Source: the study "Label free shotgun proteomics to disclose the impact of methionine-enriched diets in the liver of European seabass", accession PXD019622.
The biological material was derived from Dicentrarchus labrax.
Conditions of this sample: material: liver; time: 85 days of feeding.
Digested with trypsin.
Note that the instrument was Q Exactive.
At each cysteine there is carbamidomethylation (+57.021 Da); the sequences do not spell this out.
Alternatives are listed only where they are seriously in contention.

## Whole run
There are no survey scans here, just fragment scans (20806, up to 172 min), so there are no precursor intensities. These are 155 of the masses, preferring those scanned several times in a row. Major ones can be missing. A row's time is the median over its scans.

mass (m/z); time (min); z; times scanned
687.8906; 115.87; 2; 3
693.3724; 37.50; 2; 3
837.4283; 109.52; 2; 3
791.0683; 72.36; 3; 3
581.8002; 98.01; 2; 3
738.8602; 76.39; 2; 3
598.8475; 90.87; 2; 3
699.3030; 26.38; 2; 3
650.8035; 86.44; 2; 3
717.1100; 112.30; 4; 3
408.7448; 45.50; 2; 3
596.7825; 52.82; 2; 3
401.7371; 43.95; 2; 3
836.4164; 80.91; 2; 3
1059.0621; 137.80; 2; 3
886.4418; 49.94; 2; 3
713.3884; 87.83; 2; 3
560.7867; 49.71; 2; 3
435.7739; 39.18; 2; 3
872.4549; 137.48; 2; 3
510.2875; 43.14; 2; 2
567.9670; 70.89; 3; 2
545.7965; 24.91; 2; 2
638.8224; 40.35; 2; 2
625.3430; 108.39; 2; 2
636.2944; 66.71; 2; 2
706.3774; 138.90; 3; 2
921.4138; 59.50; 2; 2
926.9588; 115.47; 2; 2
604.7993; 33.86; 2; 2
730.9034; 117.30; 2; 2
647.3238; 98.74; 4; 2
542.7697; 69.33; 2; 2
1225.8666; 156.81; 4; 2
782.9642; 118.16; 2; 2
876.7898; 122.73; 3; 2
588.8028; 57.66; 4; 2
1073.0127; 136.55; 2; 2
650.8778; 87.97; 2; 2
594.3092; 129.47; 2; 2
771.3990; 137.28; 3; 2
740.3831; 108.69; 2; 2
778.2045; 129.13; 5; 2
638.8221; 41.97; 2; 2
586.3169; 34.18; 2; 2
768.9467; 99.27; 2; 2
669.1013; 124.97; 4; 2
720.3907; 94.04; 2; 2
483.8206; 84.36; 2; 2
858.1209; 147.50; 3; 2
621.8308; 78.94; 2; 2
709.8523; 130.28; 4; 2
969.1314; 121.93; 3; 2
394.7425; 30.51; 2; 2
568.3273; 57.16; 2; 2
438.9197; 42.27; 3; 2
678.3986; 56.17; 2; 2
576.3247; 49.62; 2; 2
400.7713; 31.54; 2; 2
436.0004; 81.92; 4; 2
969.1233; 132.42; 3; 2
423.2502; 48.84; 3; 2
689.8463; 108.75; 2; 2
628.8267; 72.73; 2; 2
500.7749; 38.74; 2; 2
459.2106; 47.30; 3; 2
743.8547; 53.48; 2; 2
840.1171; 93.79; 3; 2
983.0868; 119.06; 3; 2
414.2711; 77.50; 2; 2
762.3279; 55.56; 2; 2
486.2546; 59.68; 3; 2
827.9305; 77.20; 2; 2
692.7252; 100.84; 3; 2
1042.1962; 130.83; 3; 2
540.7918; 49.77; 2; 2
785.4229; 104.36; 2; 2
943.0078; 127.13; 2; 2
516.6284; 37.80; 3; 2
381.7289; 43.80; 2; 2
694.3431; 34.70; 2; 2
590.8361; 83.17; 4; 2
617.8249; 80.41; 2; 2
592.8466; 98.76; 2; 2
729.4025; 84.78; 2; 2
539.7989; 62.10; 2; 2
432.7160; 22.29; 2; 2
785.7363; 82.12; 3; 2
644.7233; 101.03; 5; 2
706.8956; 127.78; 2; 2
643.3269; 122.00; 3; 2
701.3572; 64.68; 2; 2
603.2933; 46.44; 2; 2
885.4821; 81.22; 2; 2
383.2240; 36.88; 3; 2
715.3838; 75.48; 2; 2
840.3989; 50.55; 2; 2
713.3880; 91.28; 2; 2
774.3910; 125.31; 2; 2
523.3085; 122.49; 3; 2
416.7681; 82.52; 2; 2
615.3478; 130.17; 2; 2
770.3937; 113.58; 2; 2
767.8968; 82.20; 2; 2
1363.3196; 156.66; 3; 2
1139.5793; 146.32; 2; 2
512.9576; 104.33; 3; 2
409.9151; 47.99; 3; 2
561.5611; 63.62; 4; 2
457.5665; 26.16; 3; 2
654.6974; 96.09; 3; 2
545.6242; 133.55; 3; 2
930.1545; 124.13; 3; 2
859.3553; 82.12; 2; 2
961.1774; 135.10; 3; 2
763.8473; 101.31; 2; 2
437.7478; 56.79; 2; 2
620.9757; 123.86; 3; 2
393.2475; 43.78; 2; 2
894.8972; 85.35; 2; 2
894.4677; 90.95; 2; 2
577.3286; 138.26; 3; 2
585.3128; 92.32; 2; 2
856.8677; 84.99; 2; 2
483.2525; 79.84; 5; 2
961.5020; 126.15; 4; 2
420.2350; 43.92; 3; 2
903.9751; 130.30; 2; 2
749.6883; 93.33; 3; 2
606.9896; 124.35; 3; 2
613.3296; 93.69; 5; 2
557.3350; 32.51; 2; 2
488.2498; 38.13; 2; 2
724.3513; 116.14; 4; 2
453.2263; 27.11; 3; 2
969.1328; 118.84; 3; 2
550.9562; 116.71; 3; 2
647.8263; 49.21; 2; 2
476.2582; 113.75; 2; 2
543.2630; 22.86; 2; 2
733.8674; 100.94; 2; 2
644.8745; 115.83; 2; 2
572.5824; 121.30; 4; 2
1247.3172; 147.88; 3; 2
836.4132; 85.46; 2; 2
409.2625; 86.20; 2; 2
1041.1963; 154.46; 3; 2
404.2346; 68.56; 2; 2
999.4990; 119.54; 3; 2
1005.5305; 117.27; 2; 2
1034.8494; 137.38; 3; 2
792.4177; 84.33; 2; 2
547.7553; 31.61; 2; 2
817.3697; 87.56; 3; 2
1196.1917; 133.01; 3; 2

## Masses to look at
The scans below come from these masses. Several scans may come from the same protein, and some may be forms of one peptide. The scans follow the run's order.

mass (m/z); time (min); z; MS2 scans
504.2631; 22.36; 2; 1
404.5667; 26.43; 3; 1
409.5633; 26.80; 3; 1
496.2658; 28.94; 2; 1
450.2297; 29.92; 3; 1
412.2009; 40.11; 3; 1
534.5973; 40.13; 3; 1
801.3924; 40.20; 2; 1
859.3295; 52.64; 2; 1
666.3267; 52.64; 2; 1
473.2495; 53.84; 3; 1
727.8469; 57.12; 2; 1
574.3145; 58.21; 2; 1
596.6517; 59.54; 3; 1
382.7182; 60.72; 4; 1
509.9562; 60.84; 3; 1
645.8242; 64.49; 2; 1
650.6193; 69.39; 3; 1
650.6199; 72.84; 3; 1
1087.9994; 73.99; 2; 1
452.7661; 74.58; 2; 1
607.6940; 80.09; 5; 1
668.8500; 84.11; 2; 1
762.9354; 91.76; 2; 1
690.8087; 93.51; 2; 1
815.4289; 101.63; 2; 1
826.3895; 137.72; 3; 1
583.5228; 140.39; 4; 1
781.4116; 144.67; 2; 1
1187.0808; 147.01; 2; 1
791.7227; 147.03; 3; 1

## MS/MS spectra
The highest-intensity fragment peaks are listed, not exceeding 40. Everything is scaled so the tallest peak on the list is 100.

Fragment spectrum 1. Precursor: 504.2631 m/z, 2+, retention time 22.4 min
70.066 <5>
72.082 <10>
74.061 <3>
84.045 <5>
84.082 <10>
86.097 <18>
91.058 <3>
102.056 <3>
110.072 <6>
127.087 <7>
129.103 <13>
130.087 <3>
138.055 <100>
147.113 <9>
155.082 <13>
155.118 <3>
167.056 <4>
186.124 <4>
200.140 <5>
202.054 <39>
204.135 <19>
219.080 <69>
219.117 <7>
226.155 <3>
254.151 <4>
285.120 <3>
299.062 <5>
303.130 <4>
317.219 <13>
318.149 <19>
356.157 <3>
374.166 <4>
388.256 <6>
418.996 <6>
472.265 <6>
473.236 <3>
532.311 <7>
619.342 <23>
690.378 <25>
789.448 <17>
Proposed sequence: AM[Oxidation]VASGSALGK
Match probability: 0.99
Protein: Adenylate kinase 2, mitochondrial (AK2, A0A8C4GWE1)
Identified fragments: y1 at 147.113; y2 at 204.135; y3 at 317.219; y4 at 388.256; y6 at 532.311; y7 at 619.342; y8 at 690.378; y9 at 789.448; b2 at 219.080; b3 at 318.149; y1-18 at 129.103; y1-17 at 130.087; y2-18 at 186.124; b2-64 at 155.082; b3-64 at 254.151; parent-64^2 at 472.265; internal ASGS at 303.130; imm V at 72.082; imm K-17 at 84.082; imm L/I at 86.097

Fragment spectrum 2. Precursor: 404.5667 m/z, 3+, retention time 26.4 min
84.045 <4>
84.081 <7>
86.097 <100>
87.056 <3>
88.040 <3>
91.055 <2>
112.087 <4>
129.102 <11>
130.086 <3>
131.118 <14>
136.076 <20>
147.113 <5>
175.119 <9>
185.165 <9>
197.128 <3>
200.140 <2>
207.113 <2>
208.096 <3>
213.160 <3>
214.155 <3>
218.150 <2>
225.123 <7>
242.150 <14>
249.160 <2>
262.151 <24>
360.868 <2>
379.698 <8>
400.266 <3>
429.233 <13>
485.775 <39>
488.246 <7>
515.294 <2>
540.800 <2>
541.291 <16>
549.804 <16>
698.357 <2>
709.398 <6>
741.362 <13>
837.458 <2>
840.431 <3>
Proposed sequence: IQLVGGRPESR
Match probability: 0.99
Protein: Soluble scavenger receptor cysteine-rich domain-containing protein SSC5D (LOC127367859, A0A8C4EB76)
Identified fragments: y1 at 175.119; y2 at 262.151; y4 at 488.246; y7^2 at 379.698; y8^2 at 429.233; y9^2 at 485.775; y10^2 at 549.804; b2 at 242.150; y7-17 at 741.362; y8-17 at 840.431; y10-18^2 at 540.800; y10-17^2 at 541.291; b2-17 at 225.123; a2 at 214.155; internal LV-28 at 185.165; internal LV at 213.160; imm E-18 at 84.045; imm L/I at 86.097; imm R-17 at 112.087

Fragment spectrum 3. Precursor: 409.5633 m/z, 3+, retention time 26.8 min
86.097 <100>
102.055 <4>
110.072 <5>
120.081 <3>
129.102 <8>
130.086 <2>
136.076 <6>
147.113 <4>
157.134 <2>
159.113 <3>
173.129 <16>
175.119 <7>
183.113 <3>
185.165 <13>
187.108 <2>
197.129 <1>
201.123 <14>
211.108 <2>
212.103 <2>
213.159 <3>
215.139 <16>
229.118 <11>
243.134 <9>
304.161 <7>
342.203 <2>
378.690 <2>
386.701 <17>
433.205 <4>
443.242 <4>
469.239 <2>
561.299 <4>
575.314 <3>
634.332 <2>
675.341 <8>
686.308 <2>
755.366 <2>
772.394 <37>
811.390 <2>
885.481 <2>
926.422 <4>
Proposed sequence: IEVIPNKEER
Match probability: 0.99
Protein: a variant or close relative of Heat shock protein 90, alpha (cytosolic), class B member 1 (A0A8C4IHT6)
Identified fragments: y1 at 175.119; y2 at 304.161; y3 at 433.205; y4 at 561.299; y5 at 675.341; y6 at 772.394; y6^2 at 386.701; y7 at 885.481; y7^2 at 443.242; b2 at 243.134; b3 at 342.203; y6-17 at 755.366; a2 at 215.139; internal VI-28 at 185.165; internal EV-28 at 201.123; internal EV-18 at 211.108; internal PN at 212.103; internal VI at 213.159; internal EV at 229.118; internal PNKE at 469.239; imm L/I at 86.097; imm E at 102.055

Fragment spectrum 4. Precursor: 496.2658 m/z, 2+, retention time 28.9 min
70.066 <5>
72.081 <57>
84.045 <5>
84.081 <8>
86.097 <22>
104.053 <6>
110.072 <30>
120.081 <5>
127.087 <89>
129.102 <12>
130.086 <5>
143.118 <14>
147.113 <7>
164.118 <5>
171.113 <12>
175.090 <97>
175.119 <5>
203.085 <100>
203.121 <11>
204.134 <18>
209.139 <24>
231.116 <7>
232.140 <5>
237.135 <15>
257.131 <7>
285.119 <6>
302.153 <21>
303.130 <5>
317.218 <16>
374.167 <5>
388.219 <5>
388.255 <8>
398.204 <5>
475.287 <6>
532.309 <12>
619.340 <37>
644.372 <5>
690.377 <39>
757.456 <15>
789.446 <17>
Compared with scan 1, this peptide measures about 15.99 Da lighter. The peaks in common include that scan's y1, y2, y3, y4, y6, y7, y8 and y9. Moved by the same mass: scan 1's b2 to 203.085, b3 to 302.153.
Proposed sequence: AMVASGSALGK
Match probability: 0.99
Protein: Adenylate kinase 2, mitochondrial (AK2, A0A8C4GWE1)
Identified fragments: y1 at 147.113; y2 at 204.134; y3 at 317.218; y4 at 388.255; y5 at 475.287; y6 at 532.309; y7 at 619.340; y8 at 690.377; y9 at 789.446; b2 at 203.085; b3 at 302.153; y1-18 at 129.102; y1-17 at 130.086; a2 at 175.090; internal VA-28 at 143.118; internal VA at 171.113; internal MV-28 at 203.121; internal MV at 231.116; internal ASGS at 303.130; imm V at 72.081; imm K-17 at 84.081; imm L/I at 86.097; imm M at 104.053

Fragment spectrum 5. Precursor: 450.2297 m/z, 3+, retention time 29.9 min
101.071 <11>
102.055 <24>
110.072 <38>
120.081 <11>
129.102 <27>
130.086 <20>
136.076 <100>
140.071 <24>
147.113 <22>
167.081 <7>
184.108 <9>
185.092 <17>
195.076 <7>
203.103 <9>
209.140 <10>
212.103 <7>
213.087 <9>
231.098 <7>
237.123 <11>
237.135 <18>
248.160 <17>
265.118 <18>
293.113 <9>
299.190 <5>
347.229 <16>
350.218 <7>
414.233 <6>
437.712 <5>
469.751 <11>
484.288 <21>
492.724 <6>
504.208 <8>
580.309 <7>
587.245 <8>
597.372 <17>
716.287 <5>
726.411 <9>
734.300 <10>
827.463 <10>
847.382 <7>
Proposed sequence: QTYETEIHVTK
Match probability: 0.99
Protein: Desmoplakin a (LOC127373778, A0A8C4HWH1)
Identified fragments: y1 at 147.113; y2 at 248.160; y3 at 347.229; y4 at 484.288; y5 at 597.372; y5^2 at 299.190; y6 at 726.411; y7 at 827.463; y7^2 at 414.233; y1-18 at 129.102; y1-17 at 130.086; y8-18^2 at 469.751; b2-18 at 212.103; b2-17 at 213.087; b4-18 at 504.208; b6-18 at 734.300; b7-18 at 847.382; b8-18^2 at 492.724; a1 at 101.071; internal ET-28 at 203.103; internal HV-28 at 209.140; internal ET at 231.098; internal TY-28 at 237.123; internal HV at 237.135; internal TY at 265.118; internal YE at 293.113; internal IHV at 350.218; imm E at 102.055; imm H at 110.072; imm Y at 136.076

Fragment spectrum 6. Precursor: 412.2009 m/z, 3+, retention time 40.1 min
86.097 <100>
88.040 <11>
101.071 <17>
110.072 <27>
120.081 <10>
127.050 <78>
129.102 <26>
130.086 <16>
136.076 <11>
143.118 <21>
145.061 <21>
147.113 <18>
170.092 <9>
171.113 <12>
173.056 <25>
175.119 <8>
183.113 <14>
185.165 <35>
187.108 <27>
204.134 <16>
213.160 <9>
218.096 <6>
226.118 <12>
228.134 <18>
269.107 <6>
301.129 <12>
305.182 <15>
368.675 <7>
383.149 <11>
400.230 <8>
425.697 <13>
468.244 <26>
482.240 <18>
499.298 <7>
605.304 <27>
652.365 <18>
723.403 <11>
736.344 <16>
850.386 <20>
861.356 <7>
Proposed sequence: no peptide assigned

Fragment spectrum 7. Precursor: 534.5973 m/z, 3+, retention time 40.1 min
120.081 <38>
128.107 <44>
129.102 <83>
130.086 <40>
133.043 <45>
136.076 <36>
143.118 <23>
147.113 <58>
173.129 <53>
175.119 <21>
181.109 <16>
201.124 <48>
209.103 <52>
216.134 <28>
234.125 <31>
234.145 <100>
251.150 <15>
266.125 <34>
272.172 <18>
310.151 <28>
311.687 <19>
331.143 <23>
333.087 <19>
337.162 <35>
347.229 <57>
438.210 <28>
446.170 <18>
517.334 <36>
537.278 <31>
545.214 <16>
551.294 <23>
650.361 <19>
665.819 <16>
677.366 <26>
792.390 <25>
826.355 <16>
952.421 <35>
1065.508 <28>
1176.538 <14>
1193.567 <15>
Proposed sequence: VTAHQLCDCGIISK
Match probability: 0.99
Protein: Desmoplakin a (LOC127373778, A0A8C4HWH1)
Identified fragments: y1 at 147.113; y2 at 234.145; y3 at 347.229; y5 at 517.334; y6 at 677.366; y7 at 792.390; y8 at 952.421; y9 at 1065.508; y10 at 1193.567; y11^2 at 665.819; b2 at 201.124; b5 at 537.278; b6 at 650.361; y1-18 at 129.102; y1-17 at 130.086; y2-18 at 216.134; y10-17 at 1176.538; a2 at 173.129; internal AH-28 at 181.109; internal AH at 209.103; internal HQ at 266.125; internal TAH at 310.151; internal CGI at 331.143; internal DCG at 333.087; internal AHQ at 337.162; internal TAHQ at 438.210; internal DCGI at 446.170; imm C(cam) at 133.043

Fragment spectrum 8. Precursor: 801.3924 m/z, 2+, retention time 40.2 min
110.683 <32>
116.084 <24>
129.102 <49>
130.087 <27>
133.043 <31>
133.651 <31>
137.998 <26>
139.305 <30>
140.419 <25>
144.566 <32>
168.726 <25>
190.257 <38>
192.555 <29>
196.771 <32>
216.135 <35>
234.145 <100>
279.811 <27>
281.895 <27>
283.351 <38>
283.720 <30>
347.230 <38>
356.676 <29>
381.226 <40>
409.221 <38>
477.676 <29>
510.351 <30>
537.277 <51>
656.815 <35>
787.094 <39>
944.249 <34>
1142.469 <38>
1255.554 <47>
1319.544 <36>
The same neutral mass as scan 7, in a different charge state and at about the same time. Recurring here: that scan's b5, y2 and y3.
Proposed sequence: VTAHQLCDCGIISK
Match probability: 0.90
Protein: Desmoplakin a (LOC127373778, A0A8C4HWH1)
Identified fragments: y2 at 234.145; y3 at 347.230; b4 at 409.221; b5 at 537.277; b10 at 1142.469; b11 at 1255.554; y1-18 at 129.102; y1-17 at 130.087; y2-18 at 216.135; y11-18^2 at 656.815; a4 at 381.226; imm C(cam) at 133.043

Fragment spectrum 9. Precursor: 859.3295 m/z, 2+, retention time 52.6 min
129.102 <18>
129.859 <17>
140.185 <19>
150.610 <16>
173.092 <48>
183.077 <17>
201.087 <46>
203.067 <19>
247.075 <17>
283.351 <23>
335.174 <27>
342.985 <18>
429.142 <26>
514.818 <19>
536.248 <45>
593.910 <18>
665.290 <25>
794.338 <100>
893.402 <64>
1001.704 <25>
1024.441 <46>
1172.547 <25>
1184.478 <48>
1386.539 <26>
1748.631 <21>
Proposed sequence: EAMDSCMVEESNGMK
Match probability: 0.99
Protein: Desmoplakin a (LOC127373778, A0A8C4HWH1)
Identified fragments: y3 at 335.174; y5 at 536.248; y6 at 665.290; y7 at 794.338; y8 at 893.402; y9 at 1024.441; y10 at 1184.478; y12 at 1386.539; b2 at 201.087; y1-18 at 129.102; b2-18 at 183.077; b4-18 at 429.142; a2 at 173.092; internal DS at 203.067; internal MD at 247.075

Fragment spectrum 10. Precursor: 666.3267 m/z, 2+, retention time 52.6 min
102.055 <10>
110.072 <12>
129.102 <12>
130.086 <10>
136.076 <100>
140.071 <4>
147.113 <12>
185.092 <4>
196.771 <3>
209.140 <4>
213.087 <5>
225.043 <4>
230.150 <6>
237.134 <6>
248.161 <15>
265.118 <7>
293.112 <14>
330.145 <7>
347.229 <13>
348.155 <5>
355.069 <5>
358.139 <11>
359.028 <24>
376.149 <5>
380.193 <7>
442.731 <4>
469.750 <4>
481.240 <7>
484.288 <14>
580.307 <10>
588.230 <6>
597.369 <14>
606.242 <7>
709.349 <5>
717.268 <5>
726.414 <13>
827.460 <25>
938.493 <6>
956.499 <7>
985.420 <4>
Relative to scan 5, this peptide measures about 17.03 Da lighter. The peaks in common include that scan's y1, y2, y3, y4, y5, y6 and y7.
Proposed sequence: [Gln->pyro-Glu]-QTYETEIHVTK
Match probability: 0.99
Protein: Desmoplakin a (LOC127373778, A0A8C4HWH1)
Identified fragments: y1 at 147.113; y2 at 248.161; y3 at 347.229; y4 at 484.288; y5 at 597.369; y6 at 726.414; y7 at 827.460; y8 at 956.499; b2 at 213.087; b3 at 376.149; b5 at 606.242; b8 at 985.420; y1-18 at 129.102; y1-17 at 130.086; y2-18 at 230.150; y8-18 at 938.493; y8-18^2 at 469.750; b3-18 at 358.139; b5-18 at 588.230; b6-18 at 717.268; a2 at 185.092; a3 at 348.155; internal HV-28 at 209.140; internal HV at 237.134; internal TY at 265.118; internal YE at 293.112; internal EIH at 380.193; internal TEIH at 481.240; imm E at 102.055; imm H at 110.072; imm Y at 136.076

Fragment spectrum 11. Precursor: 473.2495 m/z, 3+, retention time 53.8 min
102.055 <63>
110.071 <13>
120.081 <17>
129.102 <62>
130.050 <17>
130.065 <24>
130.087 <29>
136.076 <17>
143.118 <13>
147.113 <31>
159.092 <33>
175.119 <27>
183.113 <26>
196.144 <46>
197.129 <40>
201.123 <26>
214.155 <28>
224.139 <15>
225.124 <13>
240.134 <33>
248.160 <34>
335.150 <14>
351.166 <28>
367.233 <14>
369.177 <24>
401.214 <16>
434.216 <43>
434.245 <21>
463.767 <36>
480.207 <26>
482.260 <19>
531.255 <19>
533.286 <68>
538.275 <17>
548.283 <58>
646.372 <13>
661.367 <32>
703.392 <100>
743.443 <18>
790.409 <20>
Proposed sequence: QKELEELNWTK
Match probability: 0.99
Protein: Desmoplakin a (LOC127373778, A0A8C4HWH1)
Identified fragments: y1 at 147.113; y2 at 248.160; y4 at 548.283; y5 at 661.367; y6 at 790.409; y1-18 at 129.102; y1-17 at 130.087; y4-17 at 531.255; b2-17 at 240.134; b2-18^2 at 120.081; b3-17 at 369.177; b4-17 at 482.260; imm E at 102.055; imm W at 159.092
Looks chimeric with: QLGLVVCR, 2+, precursor 472.77. Ions: y1 at 175.119; y2 at 335.150; y3 at 434.216; y4 at 533.286; y5 at 646.372; y6 at 703.392

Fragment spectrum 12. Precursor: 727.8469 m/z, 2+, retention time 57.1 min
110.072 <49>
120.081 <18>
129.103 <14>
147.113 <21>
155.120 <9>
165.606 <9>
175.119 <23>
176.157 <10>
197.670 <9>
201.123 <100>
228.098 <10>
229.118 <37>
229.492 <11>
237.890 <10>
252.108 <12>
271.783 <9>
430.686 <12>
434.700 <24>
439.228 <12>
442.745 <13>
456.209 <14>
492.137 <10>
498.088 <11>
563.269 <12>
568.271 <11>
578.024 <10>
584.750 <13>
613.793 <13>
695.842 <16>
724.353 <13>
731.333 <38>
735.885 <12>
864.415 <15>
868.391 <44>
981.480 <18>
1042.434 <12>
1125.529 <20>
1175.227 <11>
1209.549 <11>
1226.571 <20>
Proposed sequence: DITGSIHYETYR
Match probability: 0.99
Protein: Septin 9b (LOC127354340, A0A8C4DLX1)
Identified fragments: y1 at 175.119; y3 at 439.228; y4 at 568.271; y5 at 731.333; y6 at 868.391; y6^2 at 434.700; y7 at 981.480; y9 at 1125.529; y9^2 at 563.269; y10 at 1226.571; y10^2 at 613.793; b2 at 229.118; b7 at 724.353; y10-17 at 1209.549; b5-18 at 456.209; a2 at 201.123; imm H at 110.072

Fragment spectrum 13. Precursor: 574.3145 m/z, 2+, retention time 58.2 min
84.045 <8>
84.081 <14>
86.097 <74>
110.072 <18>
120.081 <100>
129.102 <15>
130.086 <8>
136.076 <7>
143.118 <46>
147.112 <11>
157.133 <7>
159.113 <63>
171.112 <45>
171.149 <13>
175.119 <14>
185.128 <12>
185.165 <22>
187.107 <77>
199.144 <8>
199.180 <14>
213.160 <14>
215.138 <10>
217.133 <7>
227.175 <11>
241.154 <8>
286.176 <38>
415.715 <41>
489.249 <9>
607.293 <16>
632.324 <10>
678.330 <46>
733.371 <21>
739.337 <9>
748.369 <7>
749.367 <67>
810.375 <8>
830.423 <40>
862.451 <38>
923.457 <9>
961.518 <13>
Proposed sequence: SVVLAANNFGR
Match probability: 0.99
Protein: NAD(P) transhydrogenase, mitochondrial (nnt, A0A8P4GE10)
Identified fragments: y1 at 175.119; y5 at 607.293; y6 at 678.330; y7 at 749.367; y8 at 862.451; y9 at 961.518; b2 at 187.107; b3 at 286.176; a2 at 159.113; internal LA-28 at 157.133; internal VV-28 at 171.149; internal LA at 185.128; internal VL-28 at 185.165; internal VV at 199.144; internal VL at 213.160; imm L/I at 86.097; imm F at 120.081

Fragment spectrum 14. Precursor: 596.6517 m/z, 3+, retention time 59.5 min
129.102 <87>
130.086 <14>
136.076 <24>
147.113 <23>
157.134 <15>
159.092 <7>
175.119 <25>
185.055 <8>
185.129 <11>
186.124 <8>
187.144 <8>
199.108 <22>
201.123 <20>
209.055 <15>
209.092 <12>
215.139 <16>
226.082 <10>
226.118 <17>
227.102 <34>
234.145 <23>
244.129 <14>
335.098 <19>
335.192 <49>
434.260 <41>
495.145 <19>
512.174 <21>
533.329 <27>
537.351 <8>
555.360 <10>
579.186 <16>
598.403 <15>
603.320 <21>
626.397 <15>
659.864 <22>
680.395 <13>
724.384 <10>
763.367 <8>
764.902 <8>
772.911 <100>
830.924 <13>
Proposed sequence: KDPELFQNVSEGLRR
Match probability: 0.90
Protein: EH domain-containing protein 1 (ehd1a, A0A8C4GNZ1)
Identified fragments: y1 at 175.119; y10^2 at 603.320; y11^2 at 659.864; y12^2 at 724.384; y13^2 at 772.911; b2 at 244.129; b2-18 at 226.118; b2-17 at 227.102

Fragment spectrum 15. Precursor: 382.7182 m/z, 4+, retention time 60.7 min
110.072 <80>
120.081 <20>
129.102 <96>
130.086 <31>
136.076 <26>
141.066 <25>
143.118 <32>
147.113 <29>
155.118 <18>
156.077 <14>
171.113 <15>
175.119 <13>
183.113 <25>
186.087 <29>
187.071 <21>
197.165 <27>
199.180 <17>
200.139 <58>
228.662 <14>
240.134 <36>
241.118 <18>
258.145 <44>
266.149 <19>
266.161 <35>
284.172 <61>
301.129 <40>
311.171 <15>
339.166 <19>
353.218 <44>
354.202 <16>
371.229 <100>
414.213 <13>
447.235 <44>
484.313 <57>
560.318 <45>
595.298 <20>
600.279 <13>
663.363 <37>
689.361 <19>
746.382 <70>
Proposed sequence: KELIANLGEIYHK
Match probability: 0.99
Protein: EH domain-containing protein 1 (ehd1a, A0A8C4GNZ1)
Identified fragments: y1 at 147.113; y2 at 284.172; y3 at 447.235; y4 at 560.318; y5 at 689.361; y6 at 746.382; b2 at 258.145; b3 at 371.229; b4 at 484.313; y1-18 at 129.102; y1-17 at 130.086; y2-18 at 266.161; b2-18 at 240.134; b2-17 at 241.118; b3-18 at 353.218; b3-17 at 354.202; internal LG-28 at 143.118; internal LG at 171.113; internal AN at 186.087; internal GE at 187.071; internal YH at 301.129; internal IYH at 414.213; imm H at 110.072; imm Y at 136.076

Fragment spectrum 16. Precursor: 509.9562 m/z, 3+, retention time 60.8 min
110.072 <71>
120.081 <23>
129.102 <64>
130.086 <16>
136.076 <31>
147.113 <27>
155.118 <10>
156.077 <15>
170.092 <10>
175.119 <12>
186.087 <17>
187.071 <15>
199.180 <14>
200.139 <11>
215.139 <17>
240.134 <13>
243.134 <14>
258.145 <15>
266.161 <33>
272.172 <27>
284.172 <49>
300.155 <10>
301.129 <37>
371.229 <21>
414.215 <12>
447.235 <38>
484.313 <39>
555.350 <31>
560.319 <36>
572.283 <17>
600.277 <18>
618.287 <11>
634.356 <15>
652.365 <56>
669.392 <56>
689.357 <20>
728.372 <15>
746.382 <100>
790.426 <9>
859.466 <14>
The same neutral mass as scan 15, in a different charge state and at about the same time. Recurring here: scan 15's b3, b4, y1, y2, y3, y4, y5 and y6.
Proposed sequence: KELIANLGEIYHK
Match probability: 0.99
Protein: EH domain-containing protein 1 (ehd1a, A0A8C4GNZ1)
Identified fragments: y1 at 147.113; y2 at 284.172; y3 at 447.235; y4 at 560.319; y5 at 689.357; y6 at 746.382; y7 at 859.466; b2 at 258.145; b3 at 371.229; b4 at 484.313; b5 at 555.350; b6 at 669.392; y1-18 at 129.102; y1-17 at 130.086; y2-18 at 266.161; y6-18 at 728.372; b2-18 at 240.134; b6-17 at 652.365; internal AN at 186.087; internal GE at 187.071; internal EL-28 at 215.139; internal EL at 243.134; internal LGE at 300.155; internal YH at 301.129; internal IYH at 414.215; imm H at 110.072; imm Y at 136.076

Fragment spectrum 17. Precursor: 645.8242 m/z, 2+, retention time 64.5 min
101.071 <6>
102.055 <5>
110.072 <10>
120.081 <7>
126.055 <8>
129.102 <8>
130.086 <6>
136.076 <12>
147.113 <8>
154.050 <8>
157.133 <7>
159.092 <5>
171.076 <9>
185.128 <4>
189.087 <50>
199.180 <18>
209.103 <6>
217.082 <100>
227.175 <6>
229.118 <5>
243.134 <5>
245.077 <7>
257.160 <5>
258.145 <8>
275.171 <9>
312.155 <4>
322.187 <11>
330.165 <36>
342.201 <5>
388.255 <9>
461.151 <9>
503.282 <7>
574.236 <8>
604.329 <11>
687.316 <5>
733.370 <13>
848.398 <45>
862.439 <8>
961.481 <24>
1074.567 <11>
Proposed sequence: SELLDETDLQK
Match probability: 0.99
Protein: Desmoplakin a (LOC127373778, A0A8C4HWH1)
Identified fragments: y1 at 147.113; y2 at 275.171; y3 at 388.255; y4 at 503.282; y5 at 604.329; y6 at 733.370; y7 at 848.398; y8 at 961.481; y9 at 1074.567; b2 at 217.082; b3 at 330.165; b6 at 687.316; y1-18 at 129.102; y1-17 at 130.086; y2-18 at 257.160; y2-17 at 258.145; b3-18 at 312.155; a2 at 189.087; internal LL-28 at 199.180; internal LL at 227.175; internal LD at 229.118; internal EL at 243.134; internal DE at 245.077; internal LLD at 342.201; internal DETD at 461.151; imm Q at 101.071; imm E at 102.055

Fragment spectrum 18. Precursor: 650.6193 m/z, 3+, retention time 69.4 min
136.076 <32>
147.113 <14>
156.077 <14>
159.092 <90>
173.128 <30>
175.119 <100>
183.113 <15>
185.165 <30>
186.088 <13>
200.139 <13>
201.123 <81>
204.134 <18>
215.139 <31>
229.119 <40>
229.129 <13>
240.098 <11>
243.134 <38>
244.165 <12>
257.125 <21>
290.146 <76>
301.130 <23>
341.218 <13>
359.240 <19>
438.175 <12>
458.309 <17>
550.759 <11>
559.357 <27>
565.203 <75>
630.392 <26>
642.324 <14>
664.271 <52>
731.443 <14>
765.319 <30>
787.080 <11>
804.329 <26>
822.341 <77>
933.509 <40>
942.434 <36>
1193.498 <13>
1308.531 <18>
Proposed sequence: VELYHN[Deamidated]GQWGTVCDDR
Match probability: 0.90
Protein: Soluble scavenger receptor cysteine-rich domain-containing protein SSC5D (LOC127367859, A0A8C4EB76)
Identified fragments: y1 at 175.119; y2 at 290.146; y4 at 565.203; y5 at 664.271; y6 at 765.319; y7 at 822.341; y10 at 1193.498; y11 at 1308.531; b2 at 229.119; b5 at 642.324; b8 at 942.434; y7-18 at 804.329; a2 at 201.123; internal GQ at 186.088; internal EL-28 at 215.139; internal EL at 243.134; internal YH at 301.130; internal HN[Deamidated]GQ at 438.175; imm Y at 136.076; imm W at 159.092

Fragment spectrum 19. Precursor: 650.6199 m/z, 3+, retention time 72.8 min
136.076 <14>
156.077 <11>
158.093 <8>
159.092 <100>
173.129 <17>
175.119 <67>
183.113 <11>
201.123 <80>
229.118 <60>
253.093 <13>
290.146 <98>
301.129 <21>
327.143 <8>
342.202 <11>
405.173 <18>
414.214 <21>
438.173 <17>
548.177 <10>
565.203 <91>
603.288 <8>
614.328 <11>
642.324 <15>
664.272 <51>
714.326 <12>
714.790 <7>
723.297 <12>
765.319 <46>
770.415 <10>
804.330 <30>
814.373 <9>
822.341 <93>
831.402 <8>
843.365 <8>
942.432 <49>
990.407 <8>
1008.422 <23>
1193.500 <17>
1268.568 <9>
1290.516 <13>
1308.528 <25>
Same precursor as scan 18, but 3 min later. The peaks in common include that scan's y1, y2, y4, y5, y6, y7, y10 and y11.
Proposed sequence: VELYHN[Deamidated]GQWGTVCDDR
Match probability: 0.99
Protein: Soluble scavenger receptor cysteine-rich domain-containing protein SSC5D (LOC127367859, A0A8C4EB76)
Identified fragments: y1 at 175.119; y2 at 290.146; y3 at 405.173; y4 at 565.203; y5 at 664.272; y6 at 765.319; y7 at 822.341; y8 at 1008.422; y10 at 1193.500; y11 at 1308.528; y12^2 at 723.297; b2 at 229.118; b3 at 342.202; b5 at 642.324; b7 at 814.373; b8 at 942.432; y1-17 at 158.093; y4-17 at 548.177; y7-18 at 804.330; y8-18 at 990.407; y11-18 at 1290.516; y12-17^2 at 714.790; b11-18 at 1268.568; a2 at 201.123; a5 at 614.328; internal HN[Deamidated] at 253.093; internal YH at 301.129; internal LYH at 414.214; internal HN[Deamidated]GQ at 438.173; imm Y at 136.076; imm W at 159.092

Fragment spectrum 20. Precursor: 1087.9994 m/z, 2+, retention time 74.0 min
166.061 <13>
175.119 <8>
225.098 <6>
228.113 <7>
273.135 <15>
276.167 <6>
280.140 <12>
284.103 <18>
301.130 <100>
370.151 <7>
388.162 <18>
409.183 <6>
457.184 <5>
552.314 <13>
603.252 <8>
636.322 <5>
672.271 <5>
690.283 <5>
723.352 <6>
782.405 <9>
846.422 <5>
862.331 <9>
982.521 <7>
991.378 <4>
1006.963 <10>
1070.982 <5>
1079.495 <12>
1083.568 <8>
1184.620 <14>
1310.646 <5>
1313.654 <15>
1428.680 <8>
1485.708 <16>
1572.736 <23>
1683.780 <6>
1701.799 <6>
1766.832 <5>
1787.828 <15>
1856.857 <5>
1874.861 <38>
Proposed sequence: YHSSQSGDETTSLTEYLTR
Match probability: 0.99
Protein: Heat shock protein 90, alpha (cytosolic), class B member 1 (A0A8C4IHT6)
Identified fragments: y1 at 175.119; y2 at 276.167; y4 at 552.314; y6 at 782.405; y8 at 982.521; y9 at 1083.568; y10 at 1184.620; y11 at 1313.654; y12 at 1428.680; y13 at 1485.708; y14 at 1572.736; y16 at 1787.828; y17 at 1874.861; b2 at 301.130; b3 at 388.162; b5 at 603.252; b6 at 690.283; b8 at 862.331; b9 at 991.378; y15-17 at 1683.780; y17-18 at 1856.857; b3-18 at 370.151; b4-18 at 457.184; b6-18 at 672.271; a2 at 273.135; internal HS at 225.098

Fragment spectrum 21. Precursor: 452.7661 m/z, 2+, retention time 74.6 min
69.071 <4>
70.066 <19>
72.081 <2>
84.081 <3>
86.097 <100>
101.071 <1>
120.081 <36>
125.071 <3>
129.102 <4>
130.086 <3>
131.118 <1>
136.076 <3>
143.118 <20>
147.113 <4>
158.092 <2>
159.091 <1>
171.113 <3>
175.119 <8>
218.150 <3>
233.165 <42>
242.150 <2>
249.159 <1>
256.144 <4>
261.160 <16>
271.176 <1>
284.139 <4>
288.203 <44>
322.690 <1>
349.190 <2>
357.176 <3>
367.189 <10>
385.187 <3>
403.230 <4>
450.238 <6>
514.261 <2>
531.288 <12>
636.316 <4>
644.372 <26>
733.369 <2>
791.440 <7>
Proposed sequence: IFLQDIR
Match probability: 0.99
Protein: Ferritin (LOC127351862, A0A8C4I394)
Identified fragments: y1 at 175.119; y2 at 288.203; y3 at 403.230; y4 at 531.288; y5 at 644.372; y5^2 at 322.690; y6 at 791.440; b2 at 261.160; y1-17 at 158.092; y2-17 at 271.176; y4-17 at 514.261; a2 at 233.165; internal LQ at 242.150; internal LQD at 357.176; imm L/I at 86.097; imm Q at 101.071; imm F at 120.081

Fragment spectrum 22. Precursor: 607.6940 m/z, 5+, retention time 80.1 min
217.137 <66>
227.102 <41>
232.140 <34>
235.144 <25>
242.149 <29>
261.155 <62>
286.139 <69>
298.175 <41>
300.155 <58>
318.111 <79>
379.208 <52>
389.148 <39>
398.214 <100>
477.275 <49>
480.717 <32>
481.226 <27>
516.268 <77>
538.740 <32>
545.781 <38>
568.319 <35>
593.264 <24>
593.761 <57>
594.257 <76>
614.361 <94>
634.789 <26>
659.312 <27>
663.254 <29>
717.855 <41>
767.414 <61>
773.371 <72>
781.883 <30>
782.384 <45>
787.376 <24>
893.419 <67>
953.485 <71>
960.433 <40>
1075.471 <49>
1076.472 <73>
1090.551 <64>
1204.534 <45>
Proposed sequence: TPVYTTHCPAGTSVQNMVHWAQAVHGGK
Match probability: 0.90
Protein: Lipase (lipf, A0A8P4GRT7)
Identified fragments: y3 at 261.155; y4 at 398.214; y6 at 568.319; y8 at 767.414; y9 at 953.485; y10 at 1090.551; y10^2 at 545.781; y13^2 at 717.855; y14^2 at 781.883; b3 at 298.175; b8^2 at 480.717; b11^2 at 593.264; y14-17^2 at 773.371; b7-18 at 782.384; b12-18^2 at 634.789

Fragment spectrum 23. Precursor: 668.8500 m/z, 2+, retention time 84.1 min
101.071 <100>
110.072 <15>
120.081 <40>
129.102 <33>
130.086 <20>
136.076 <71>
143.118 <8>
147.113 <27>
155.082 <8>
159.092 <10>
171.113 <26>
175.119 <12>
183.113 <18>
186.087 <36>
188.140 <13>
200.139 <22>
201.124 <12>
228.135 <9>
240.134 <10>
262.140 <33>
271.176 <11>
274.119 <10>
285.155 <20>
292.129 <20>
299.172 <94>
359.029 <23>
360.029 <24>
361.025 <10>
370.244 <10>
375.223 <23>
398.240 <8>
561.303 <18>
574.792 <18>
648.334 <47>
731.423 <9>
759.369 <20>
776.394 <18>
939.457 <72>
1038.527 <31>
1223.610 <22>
Proposed sequence: IGQVYQSWLDK
Match probability: 0.99
Protein: Protein RER1 (A0A8C4GJC8)
Identified fragments: y1 at 147.113; y2 at 262.140; y3 at 375.223; y5 at 648.334; y7 at 939.457; y8 at 1038.527; y10 at 1223.610; b2 at 171.113; b3 at 299.172; b4 at 398.240; b5 at 561.303; b7 at 776.394; y1-18 at 129.102; y1-17 at 130.086; y9-18^2 at 574.792; b7-17 at 759.369; a2 at 143.118; a3 at 271.176; a4 at 370.244; internal GQ at 186.087; internal QV-28 at 200.139; internal QV at 228.135; internal SW at 274.119; internal GQV at 285.155; internal YQ at 292.129; imm Q at 101.071; imm Y at 136.076; imm W at 159.092

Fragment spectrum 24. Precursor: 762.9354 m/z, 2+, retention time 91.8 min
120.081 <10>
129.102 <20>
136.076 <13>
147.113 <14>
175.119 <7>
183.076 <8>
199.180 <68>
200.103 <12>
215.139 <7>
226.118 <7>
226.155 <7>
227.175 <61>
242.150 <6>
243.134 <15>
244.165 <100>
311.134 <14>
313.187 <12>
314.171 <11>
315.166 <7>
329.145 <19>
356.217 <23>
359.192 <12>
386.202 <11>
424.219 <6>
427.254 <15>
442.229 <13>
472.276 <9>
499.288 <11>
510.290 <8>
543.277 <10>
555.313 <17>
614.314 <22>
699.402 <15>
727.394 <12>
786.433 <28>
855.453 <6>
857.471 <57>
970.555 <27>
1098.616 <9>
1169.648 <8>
Proposed sequence: LLEAQIASGGIIDPK
Match probability: 0.99
Protein: Desmoplakin a (LOC127373778, A0A8C4HWH1)
Identified fragments: y1 at 147.113; y2 at 244.165; y3 at 359.192; y4 at 472.276; y7 at 699.402; y8 at 786.433; y9 at 857.471; y10 at 970.555; y11 at 1098.616; y12 at 1169.648; b2 at 227.175; b3 at 356.217; b4 at 427.254; b5 at 555.313; y1-18 at 129.102; y2-18 at 226.155; a2 at 199.180; internal AQ at 200.103; internal LE-28 at 215.139; internal QI at 242.150; internal LE at 243.134; internal EAQ-18 at 311.134; internal AQI at 313.187; internal LEA at 314.171; internal SGGI at 315.166; internal EAQ at 329.145; internal LEAQ at 442.229

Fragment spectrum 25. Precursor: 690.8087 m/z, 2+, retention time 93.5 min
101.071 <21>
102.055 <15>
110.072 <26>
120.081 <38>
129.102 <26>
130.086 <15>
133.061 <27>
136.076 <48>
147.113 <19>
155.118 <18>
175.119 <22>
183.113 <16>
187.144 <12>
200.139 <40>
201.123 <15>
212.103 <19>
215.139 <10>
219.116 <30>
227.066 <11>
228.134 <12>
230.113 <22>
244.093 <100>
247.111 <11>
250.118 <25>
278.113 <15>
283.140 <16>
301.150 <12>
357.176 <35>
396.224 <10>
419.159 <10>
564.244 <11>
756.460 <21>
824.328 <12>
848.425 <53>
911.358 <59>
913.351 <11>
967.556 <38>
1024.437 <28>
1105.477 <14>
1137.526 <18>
Proposed sequence: DQLLSMEEEMR
Match probability: 0.99
Protein: Desmoplakin a (LOC127373778, A0A8C4HWH1)
Identified fragments: y1 at 175.119; y4 at 564.244; y6 at 824.328; y7 at 911.358; y8 at 1024.437; y9 at 1137.526; b2 at 244.093; b3 at 357.176; b2-17 at 227.066; imm Q at 101.071; imm E at 102.055

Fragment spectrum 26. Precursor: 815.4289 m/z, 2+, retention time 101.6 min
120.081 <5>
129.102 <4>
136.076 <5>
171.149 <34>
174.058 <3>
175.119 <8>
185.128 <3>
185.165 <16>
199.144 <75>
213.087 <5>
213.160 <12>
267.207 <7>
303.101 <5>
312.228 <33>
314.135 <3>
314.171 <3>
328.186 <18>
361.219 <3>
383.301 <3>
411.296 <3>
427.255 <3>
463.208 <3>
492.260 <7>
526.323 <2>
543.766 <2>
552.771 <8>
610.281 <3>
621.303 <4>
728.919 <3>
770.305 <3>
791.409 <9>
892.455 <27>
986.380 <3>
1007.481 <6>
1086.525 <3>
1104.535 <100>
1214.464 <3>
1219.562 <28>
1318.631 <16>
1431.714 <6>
Proposed sequence: VVIVDPDTGLEMSVR
Match probability: 0.99
Protein: Desmoplakin a (LOC127373778, A0A8C4HWH1)
Identified fragments: y1 at 175.119; y3 at 361.219; y4 at 492.260; y5 at 621.303; y7 at 791.409; y8 at 892.455; y9 at 1007.481; y10 at 1104.535; y10^2 at 552.771; y11 at 1219.562; y11^2 at 610.281; y12 at 1318.631; y13 at 1431.714; b2 at 199.144; b3 at 312.228; b4 at 411.296; b5 at 526.323; y10-18 at 1086.525; y10-18^2 at 543.766; a2 at 171.149; a4 at 383.301; internal VI-28 at 185.165; internal DP at 213.087; internal VI at 213.160; internal PDT at 314.135; internal IVD at 328.186; internal VIVD at 427.255

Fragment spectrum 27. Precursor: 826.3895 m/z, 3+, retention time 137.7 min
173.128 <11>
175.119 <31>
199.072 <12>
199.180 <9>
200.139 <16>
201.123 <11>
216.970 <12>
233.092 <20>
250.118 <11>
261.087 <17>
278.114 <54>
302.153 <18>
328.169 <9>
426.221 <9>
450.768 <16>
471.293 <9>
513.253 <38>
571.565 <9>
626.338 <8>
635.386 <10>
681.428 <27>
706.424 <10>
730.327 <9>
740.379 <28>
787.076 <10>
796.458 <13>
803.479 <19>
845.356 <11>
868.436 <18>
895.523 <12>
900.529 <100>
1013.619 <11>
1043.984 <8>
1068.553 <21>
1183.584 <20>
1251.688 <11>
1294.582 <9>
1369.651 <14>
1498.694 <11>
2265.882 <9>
Proposed sequence: YNLSMLEQEWDSLQNISHNR
Match probability: 0.99
Protein: Desmoplakin a (LOC127373778, A0A8C4HWH1)
Identified fragments: y1 at 175.119; y3 at 426.221; y4 at 513.253; y5 at 626.338; y6 at 740.379; y7 at 868.436; y9 at 1068.553; y10 at 1183.584; y11 at 1369.651; y12 at 1498.694; y17^2 at 1043.984; b2 at 278.114; b10 at 1294.582; b2-17 at 261.087; a2 at 250.118; internal LS-28 at 173.128; internal LS at 201.123

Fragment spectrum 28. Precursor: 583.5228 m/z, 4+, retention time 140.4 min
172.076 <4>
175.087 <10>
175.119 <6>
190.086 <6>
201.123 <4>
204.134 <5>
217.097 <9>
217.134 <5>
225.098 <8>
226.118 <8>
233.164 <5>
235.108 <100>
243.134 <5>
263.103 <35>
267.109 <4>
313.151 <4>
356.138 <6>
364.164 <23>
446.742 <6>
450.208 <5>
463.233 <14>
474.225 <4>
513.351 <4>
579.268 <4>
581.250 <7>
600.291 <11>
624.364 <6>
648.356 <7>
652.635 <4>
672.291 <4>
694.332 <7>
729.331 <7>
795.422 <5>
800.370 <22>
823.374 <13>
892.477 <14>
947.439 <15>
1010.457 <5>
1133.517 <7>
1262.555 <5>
Proposed sequence: DFLPQSHMIEWFAEHVCGK
Match probability: 0.99
Protein: Lipase (lipf, A0A8P4GRT7)
Identified fragments: y2 at 204.134; y3 at 364.164; y4 at 463.233; y5 at 600.291; y6 at 729.331; y7 at 800.370; y8 at 947.439; y8^2 at 474.225; y9 at 1133.517; y10 at 1262.555; y16^3 at 652.635; b2 at 263.103; a2 at 235.108; parent-17^4 at 579.268; internal SH at 225.098; internal PQ at 226.118; internal IE at 243.134; internal EH at 267.109; internal PQS at 313.151; internal SHM at 356.138; internal PQSH at 450.208; internal PQSHM at 581.250; internal PQSHMI at 694.332

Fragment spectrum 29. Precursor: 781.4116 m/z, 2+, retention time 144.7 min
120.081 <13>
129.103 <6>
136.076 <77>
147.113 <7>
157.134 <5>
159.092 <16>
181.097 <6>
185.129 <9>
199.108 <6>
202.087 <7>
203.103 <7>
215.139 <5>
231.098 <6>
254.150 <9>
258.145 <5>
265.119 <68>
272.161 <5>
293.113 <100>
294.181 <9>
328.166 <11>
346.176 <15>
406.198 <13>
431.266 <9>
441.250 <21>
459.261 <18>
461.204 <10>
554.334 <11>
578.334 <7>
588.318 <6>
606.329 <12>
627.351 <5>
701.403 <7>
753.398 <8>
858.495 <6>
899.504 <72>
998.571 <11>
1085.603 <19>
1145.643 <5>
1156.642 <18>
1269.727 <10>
Proposed sequence: TEWSSLLEELVQK
Match probability: 0.90
Protein: ATP-dependent 6-phosphofructokinase (A0A8C4H8Z5)
Identified fragments: y1 at 147.113; y7 at 858.495; y10 at 1145.643; b2 at 231.098; y1-18 at 129.103; y2-17 at 258.145; a2 at 203.103; imm W at 159.092

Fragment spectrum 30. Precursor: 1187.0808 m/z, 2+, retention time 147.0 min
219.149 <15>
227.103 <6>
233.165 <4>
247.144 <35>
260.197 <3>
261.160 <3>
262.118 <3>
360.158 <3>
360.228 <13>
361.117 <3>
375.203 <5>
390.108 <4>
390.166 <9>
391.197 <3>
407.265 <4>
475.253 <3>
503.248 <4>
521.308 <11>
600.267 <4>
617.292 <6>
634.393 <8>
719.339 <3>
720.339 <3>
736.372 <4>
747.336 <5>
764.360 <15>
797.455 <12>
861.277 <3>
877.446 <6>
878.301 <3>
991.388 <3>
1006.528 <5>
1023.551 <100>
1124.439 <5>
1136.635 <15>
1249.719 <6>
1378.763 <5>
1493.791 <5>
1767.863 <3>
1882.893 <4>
Proposed sequence: VFIMDNCDELIPEYLNFIK
Match probability: 0.99
Protein: a variant or close relative of Heat shock protein 90, alpha (cytosolic), class B member 1 (A0A8C4IHT6)
Identified fragments: y2 at 260.197; y3 at 407.265; y4 at 521.308; y5 at 634.393; y6 at 797.455; y8 at 1023.551; y9 at 1136.635; y10 at 1249.719; y11 at 1378.763; y12 at 1493.791; y14 at 1767.863; y15 at 1882.893; b2 at 247.144; b3 at 360.228; b6 at 720.339; b9 at 1124.439; y8-17 at 1006.528; a2 at 219.149; internal PE at 227.103; internal FI-28 at 233.165; internal FI at 261.160; internal NF at 262.118; internal IMD at 360.158; internal MDN at 361.117; internal LNF at 375.203; internal DNC at 390.108; internal PEY at 390.166; internal YLN at 391.197; internal IPEY at 503.248; internal PEYLN at 617.292; internal PEYLNF at 764.360

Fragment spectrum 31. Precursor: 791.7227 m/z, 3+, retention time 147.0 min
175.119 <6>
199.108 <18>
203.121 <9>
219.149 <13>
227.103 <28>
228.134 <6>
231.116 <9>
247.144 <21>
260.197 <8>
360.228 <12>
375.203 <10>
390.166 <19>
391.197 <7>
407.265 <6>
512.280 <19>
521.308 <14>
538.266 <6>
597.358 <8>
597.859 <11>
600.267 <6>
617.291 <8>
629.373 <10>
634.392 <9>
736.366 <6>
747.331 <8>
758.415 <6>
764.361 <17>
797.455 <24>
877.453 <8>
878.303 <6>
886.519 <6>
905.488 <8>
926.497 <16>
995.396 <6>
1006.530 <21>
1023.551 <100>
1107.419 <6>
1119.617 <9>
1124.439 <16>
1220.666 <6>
Same neutral mass as scan 30, at another charge and at about the same time. Shared peaks include scan 30's b3, b9, y2, y3, y4, y5, y6 and y8.
Proposed sequence: VFIMDNCDELIPEYLNFIK
Match probability: 0.99
Protein: a variant or close relative of Heat shock protein 90, alpha (cytosolic), class B member 1 (A0A8C4IHT6)
Identified fragments: y2 at 260.197; y3 at 407.265; y4 at 521.308; y5 at 634.392; y6 at 797.455; y7 at 926.497; y8 at 1023.551; y8^2 at 512.280; b2 at 247.144; b3 at 360.228; b8 at 995.396; b9 at 1124.439; y8-17 at 1006.530; y9-17 at 1119.617; b9-17 at 1107.419; a2 at 219.149; internal PE-28 at 199.108; internal PE at 227.103; internal LN at 228.134; internal LNF at 375.203; internal PEY at 390.166; internal YLN at 391.197; internal YLNF at 538.266; internal PEYLN at 617.291; internal PEYLNF at 764.361

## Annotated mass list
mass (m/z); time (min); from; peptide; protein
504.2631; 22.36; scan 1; AM[Oxidation]VASGSALGK; AK2
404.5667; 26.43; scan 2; IQLVGGRPESR; Soluble scavenger receptor cysteine-rich domain-containing protein SSC5D (A0A8C4EB76)
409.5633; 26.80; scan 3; IEVIPNKEER; a variant or close relative of Heat shock protein 90, alpha (cytosolic), class B member 1 (A0A8C4IHT6)
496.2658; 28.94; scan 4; AMVASGSALGK; AK2
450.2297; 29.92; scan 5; QTYETEIHVTK; Desmoplakin a (A0A8C4HWH1)
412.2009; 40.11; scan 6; no label; -
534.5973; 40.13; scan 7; VTAHQLCDCGIISK; Desmoplakin a (A0A8C4HWH1)
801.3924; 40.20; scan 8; VTAHQLCDCGIISK; Desmoplakin a (A0A8C4HWH1)
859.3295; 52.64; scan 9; EAMDSCMVEESNGMK; Desmoplakin a (A0A8C4HWH1)
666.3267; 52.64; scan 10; [Gln->pyro-Glu]-QTYETEIHVTK; Desmoplakin a (A0A8C4HWH1)
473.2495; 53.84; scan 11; QKELEELNWTK; Desmoplakin a (A0A8C4HWH1)
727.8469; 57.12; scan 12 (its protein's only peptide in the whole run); DITGSIHYETYR; Septin 9b (A0A8C4DLX1) (rests on one peptide)
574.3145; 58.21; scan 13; SVVLAANNFGR; nnt
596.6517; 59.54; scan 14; KDPELFQNVSEGLRR; ehd1a
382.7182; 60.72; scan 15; KELIANLGEIYHK; ehd1a
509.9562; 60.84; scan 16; KELIANLGEIYHK; ehd1a
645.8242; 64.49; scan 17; SELLDETDLQK; Desmoplakin a (A0A8C4HWH1)
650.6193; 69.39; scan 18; VELYHN[Deamidated]GQWGTVCDDR; Soluble scavenger receptor cysteine-rich domain-containing protein SSC5D (A0A8C4EB76)
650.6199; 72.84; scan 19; VELYHN[Deamidated]GQWGTVCDDR; Soluble scavenger receptor cysteine-rich domain-containing protein SSC5D (A0A8C4EB76)
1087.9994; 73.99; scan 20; YHSSQSGDETTSLTEYLTR; Heat shock protein 90, alpha (cytosolic), class B member 1 (A0A8C4IHT6)
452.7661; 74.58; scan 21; IFLQDIR; Ferritin (A0A8C4I394)
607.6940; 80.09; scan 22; TPVYTTHCPAGTSVQNMVHWAQAVHGGK; lipf
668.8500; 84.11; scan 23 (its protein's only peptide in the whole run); IGQVYQSWLDK; Protein RER1 (A0A8C4GJC8) (rests on one peptide)
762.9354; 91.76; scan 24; LLEAQIASGGIIDPK; Desmoplakin a (A0A8C4HWH1)
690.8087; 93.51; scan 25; DQLLSMEEEMR; Desmoplakin a (A0A8C4HWH1)
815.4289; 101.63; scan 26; VVIVDPDTGLEMSVR; Desmoplakin a (A0A8C4HWH1)
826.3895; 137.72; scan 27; YNLSMLEQEWDSLQNISHNR; Desmoplakin a (A0A8C4HWH1)
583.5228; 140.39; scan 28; DFLPQSHMIEWFAEHVCGK; lipf
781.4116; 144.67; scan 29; TEWSSLLEELVQK; ATP-dependent 6-phosphofructokinase (A0A8C4H8Z5)
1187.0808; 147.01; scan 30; VFIMDNCDELIPEYLNFIK; a variant or close relative of Heat shock protein 90, alpha (cytosolic), class B member 1 (A0A8C4IHT6)
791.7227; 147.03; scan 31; VFIMDNCDELIPEYLNFIK; a variant or close relative of Heat shock protein 90, alpha (cytosolic), class B member 1 (A0A8C4IHT6)

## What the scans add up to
- Scans 2, 18 and 19: 2 peptides of Soluble scavenger receptor cysteine-rich domain-containing protein SSC5D (LOC127367859, A0A8C4EB76). These scans cover residues 32-42 and 250-265 of its 1270 residues.
- Scans 3, 20, 30 and 31: 3 peptides of Heat shock protein 90, alpha (cytosolic), class B member 1 (A0A8C4IHT6) or of its close relatives.
- Scans 5, 7, 8, 9, 10, 11, 17, 24, 25, 26 and 27: 9 peptides of Desmoplakin a (LOC127373778, A0A8C4HWH1). These scans cover residues 246-265, 1083-1093, 1156-1166, 1217-1227, 1824-1837, 2071-2081, 2213-2227, 2314-2328 and 2635-2649 of its 2716 residues.
- Scans 14, 15 and 16: 2 peptides of EH domain-containing protein 1 (ehd1a, A0A8C4GNZ1). These scans cover residues 16-30 and 332-344 of its 540 residues.
- Scans 22 and 28: 2 peptides of Lipase (lipf, A0A8P4GRT7). These scans cover residues 242-260 and 287-314 of its 407 residues.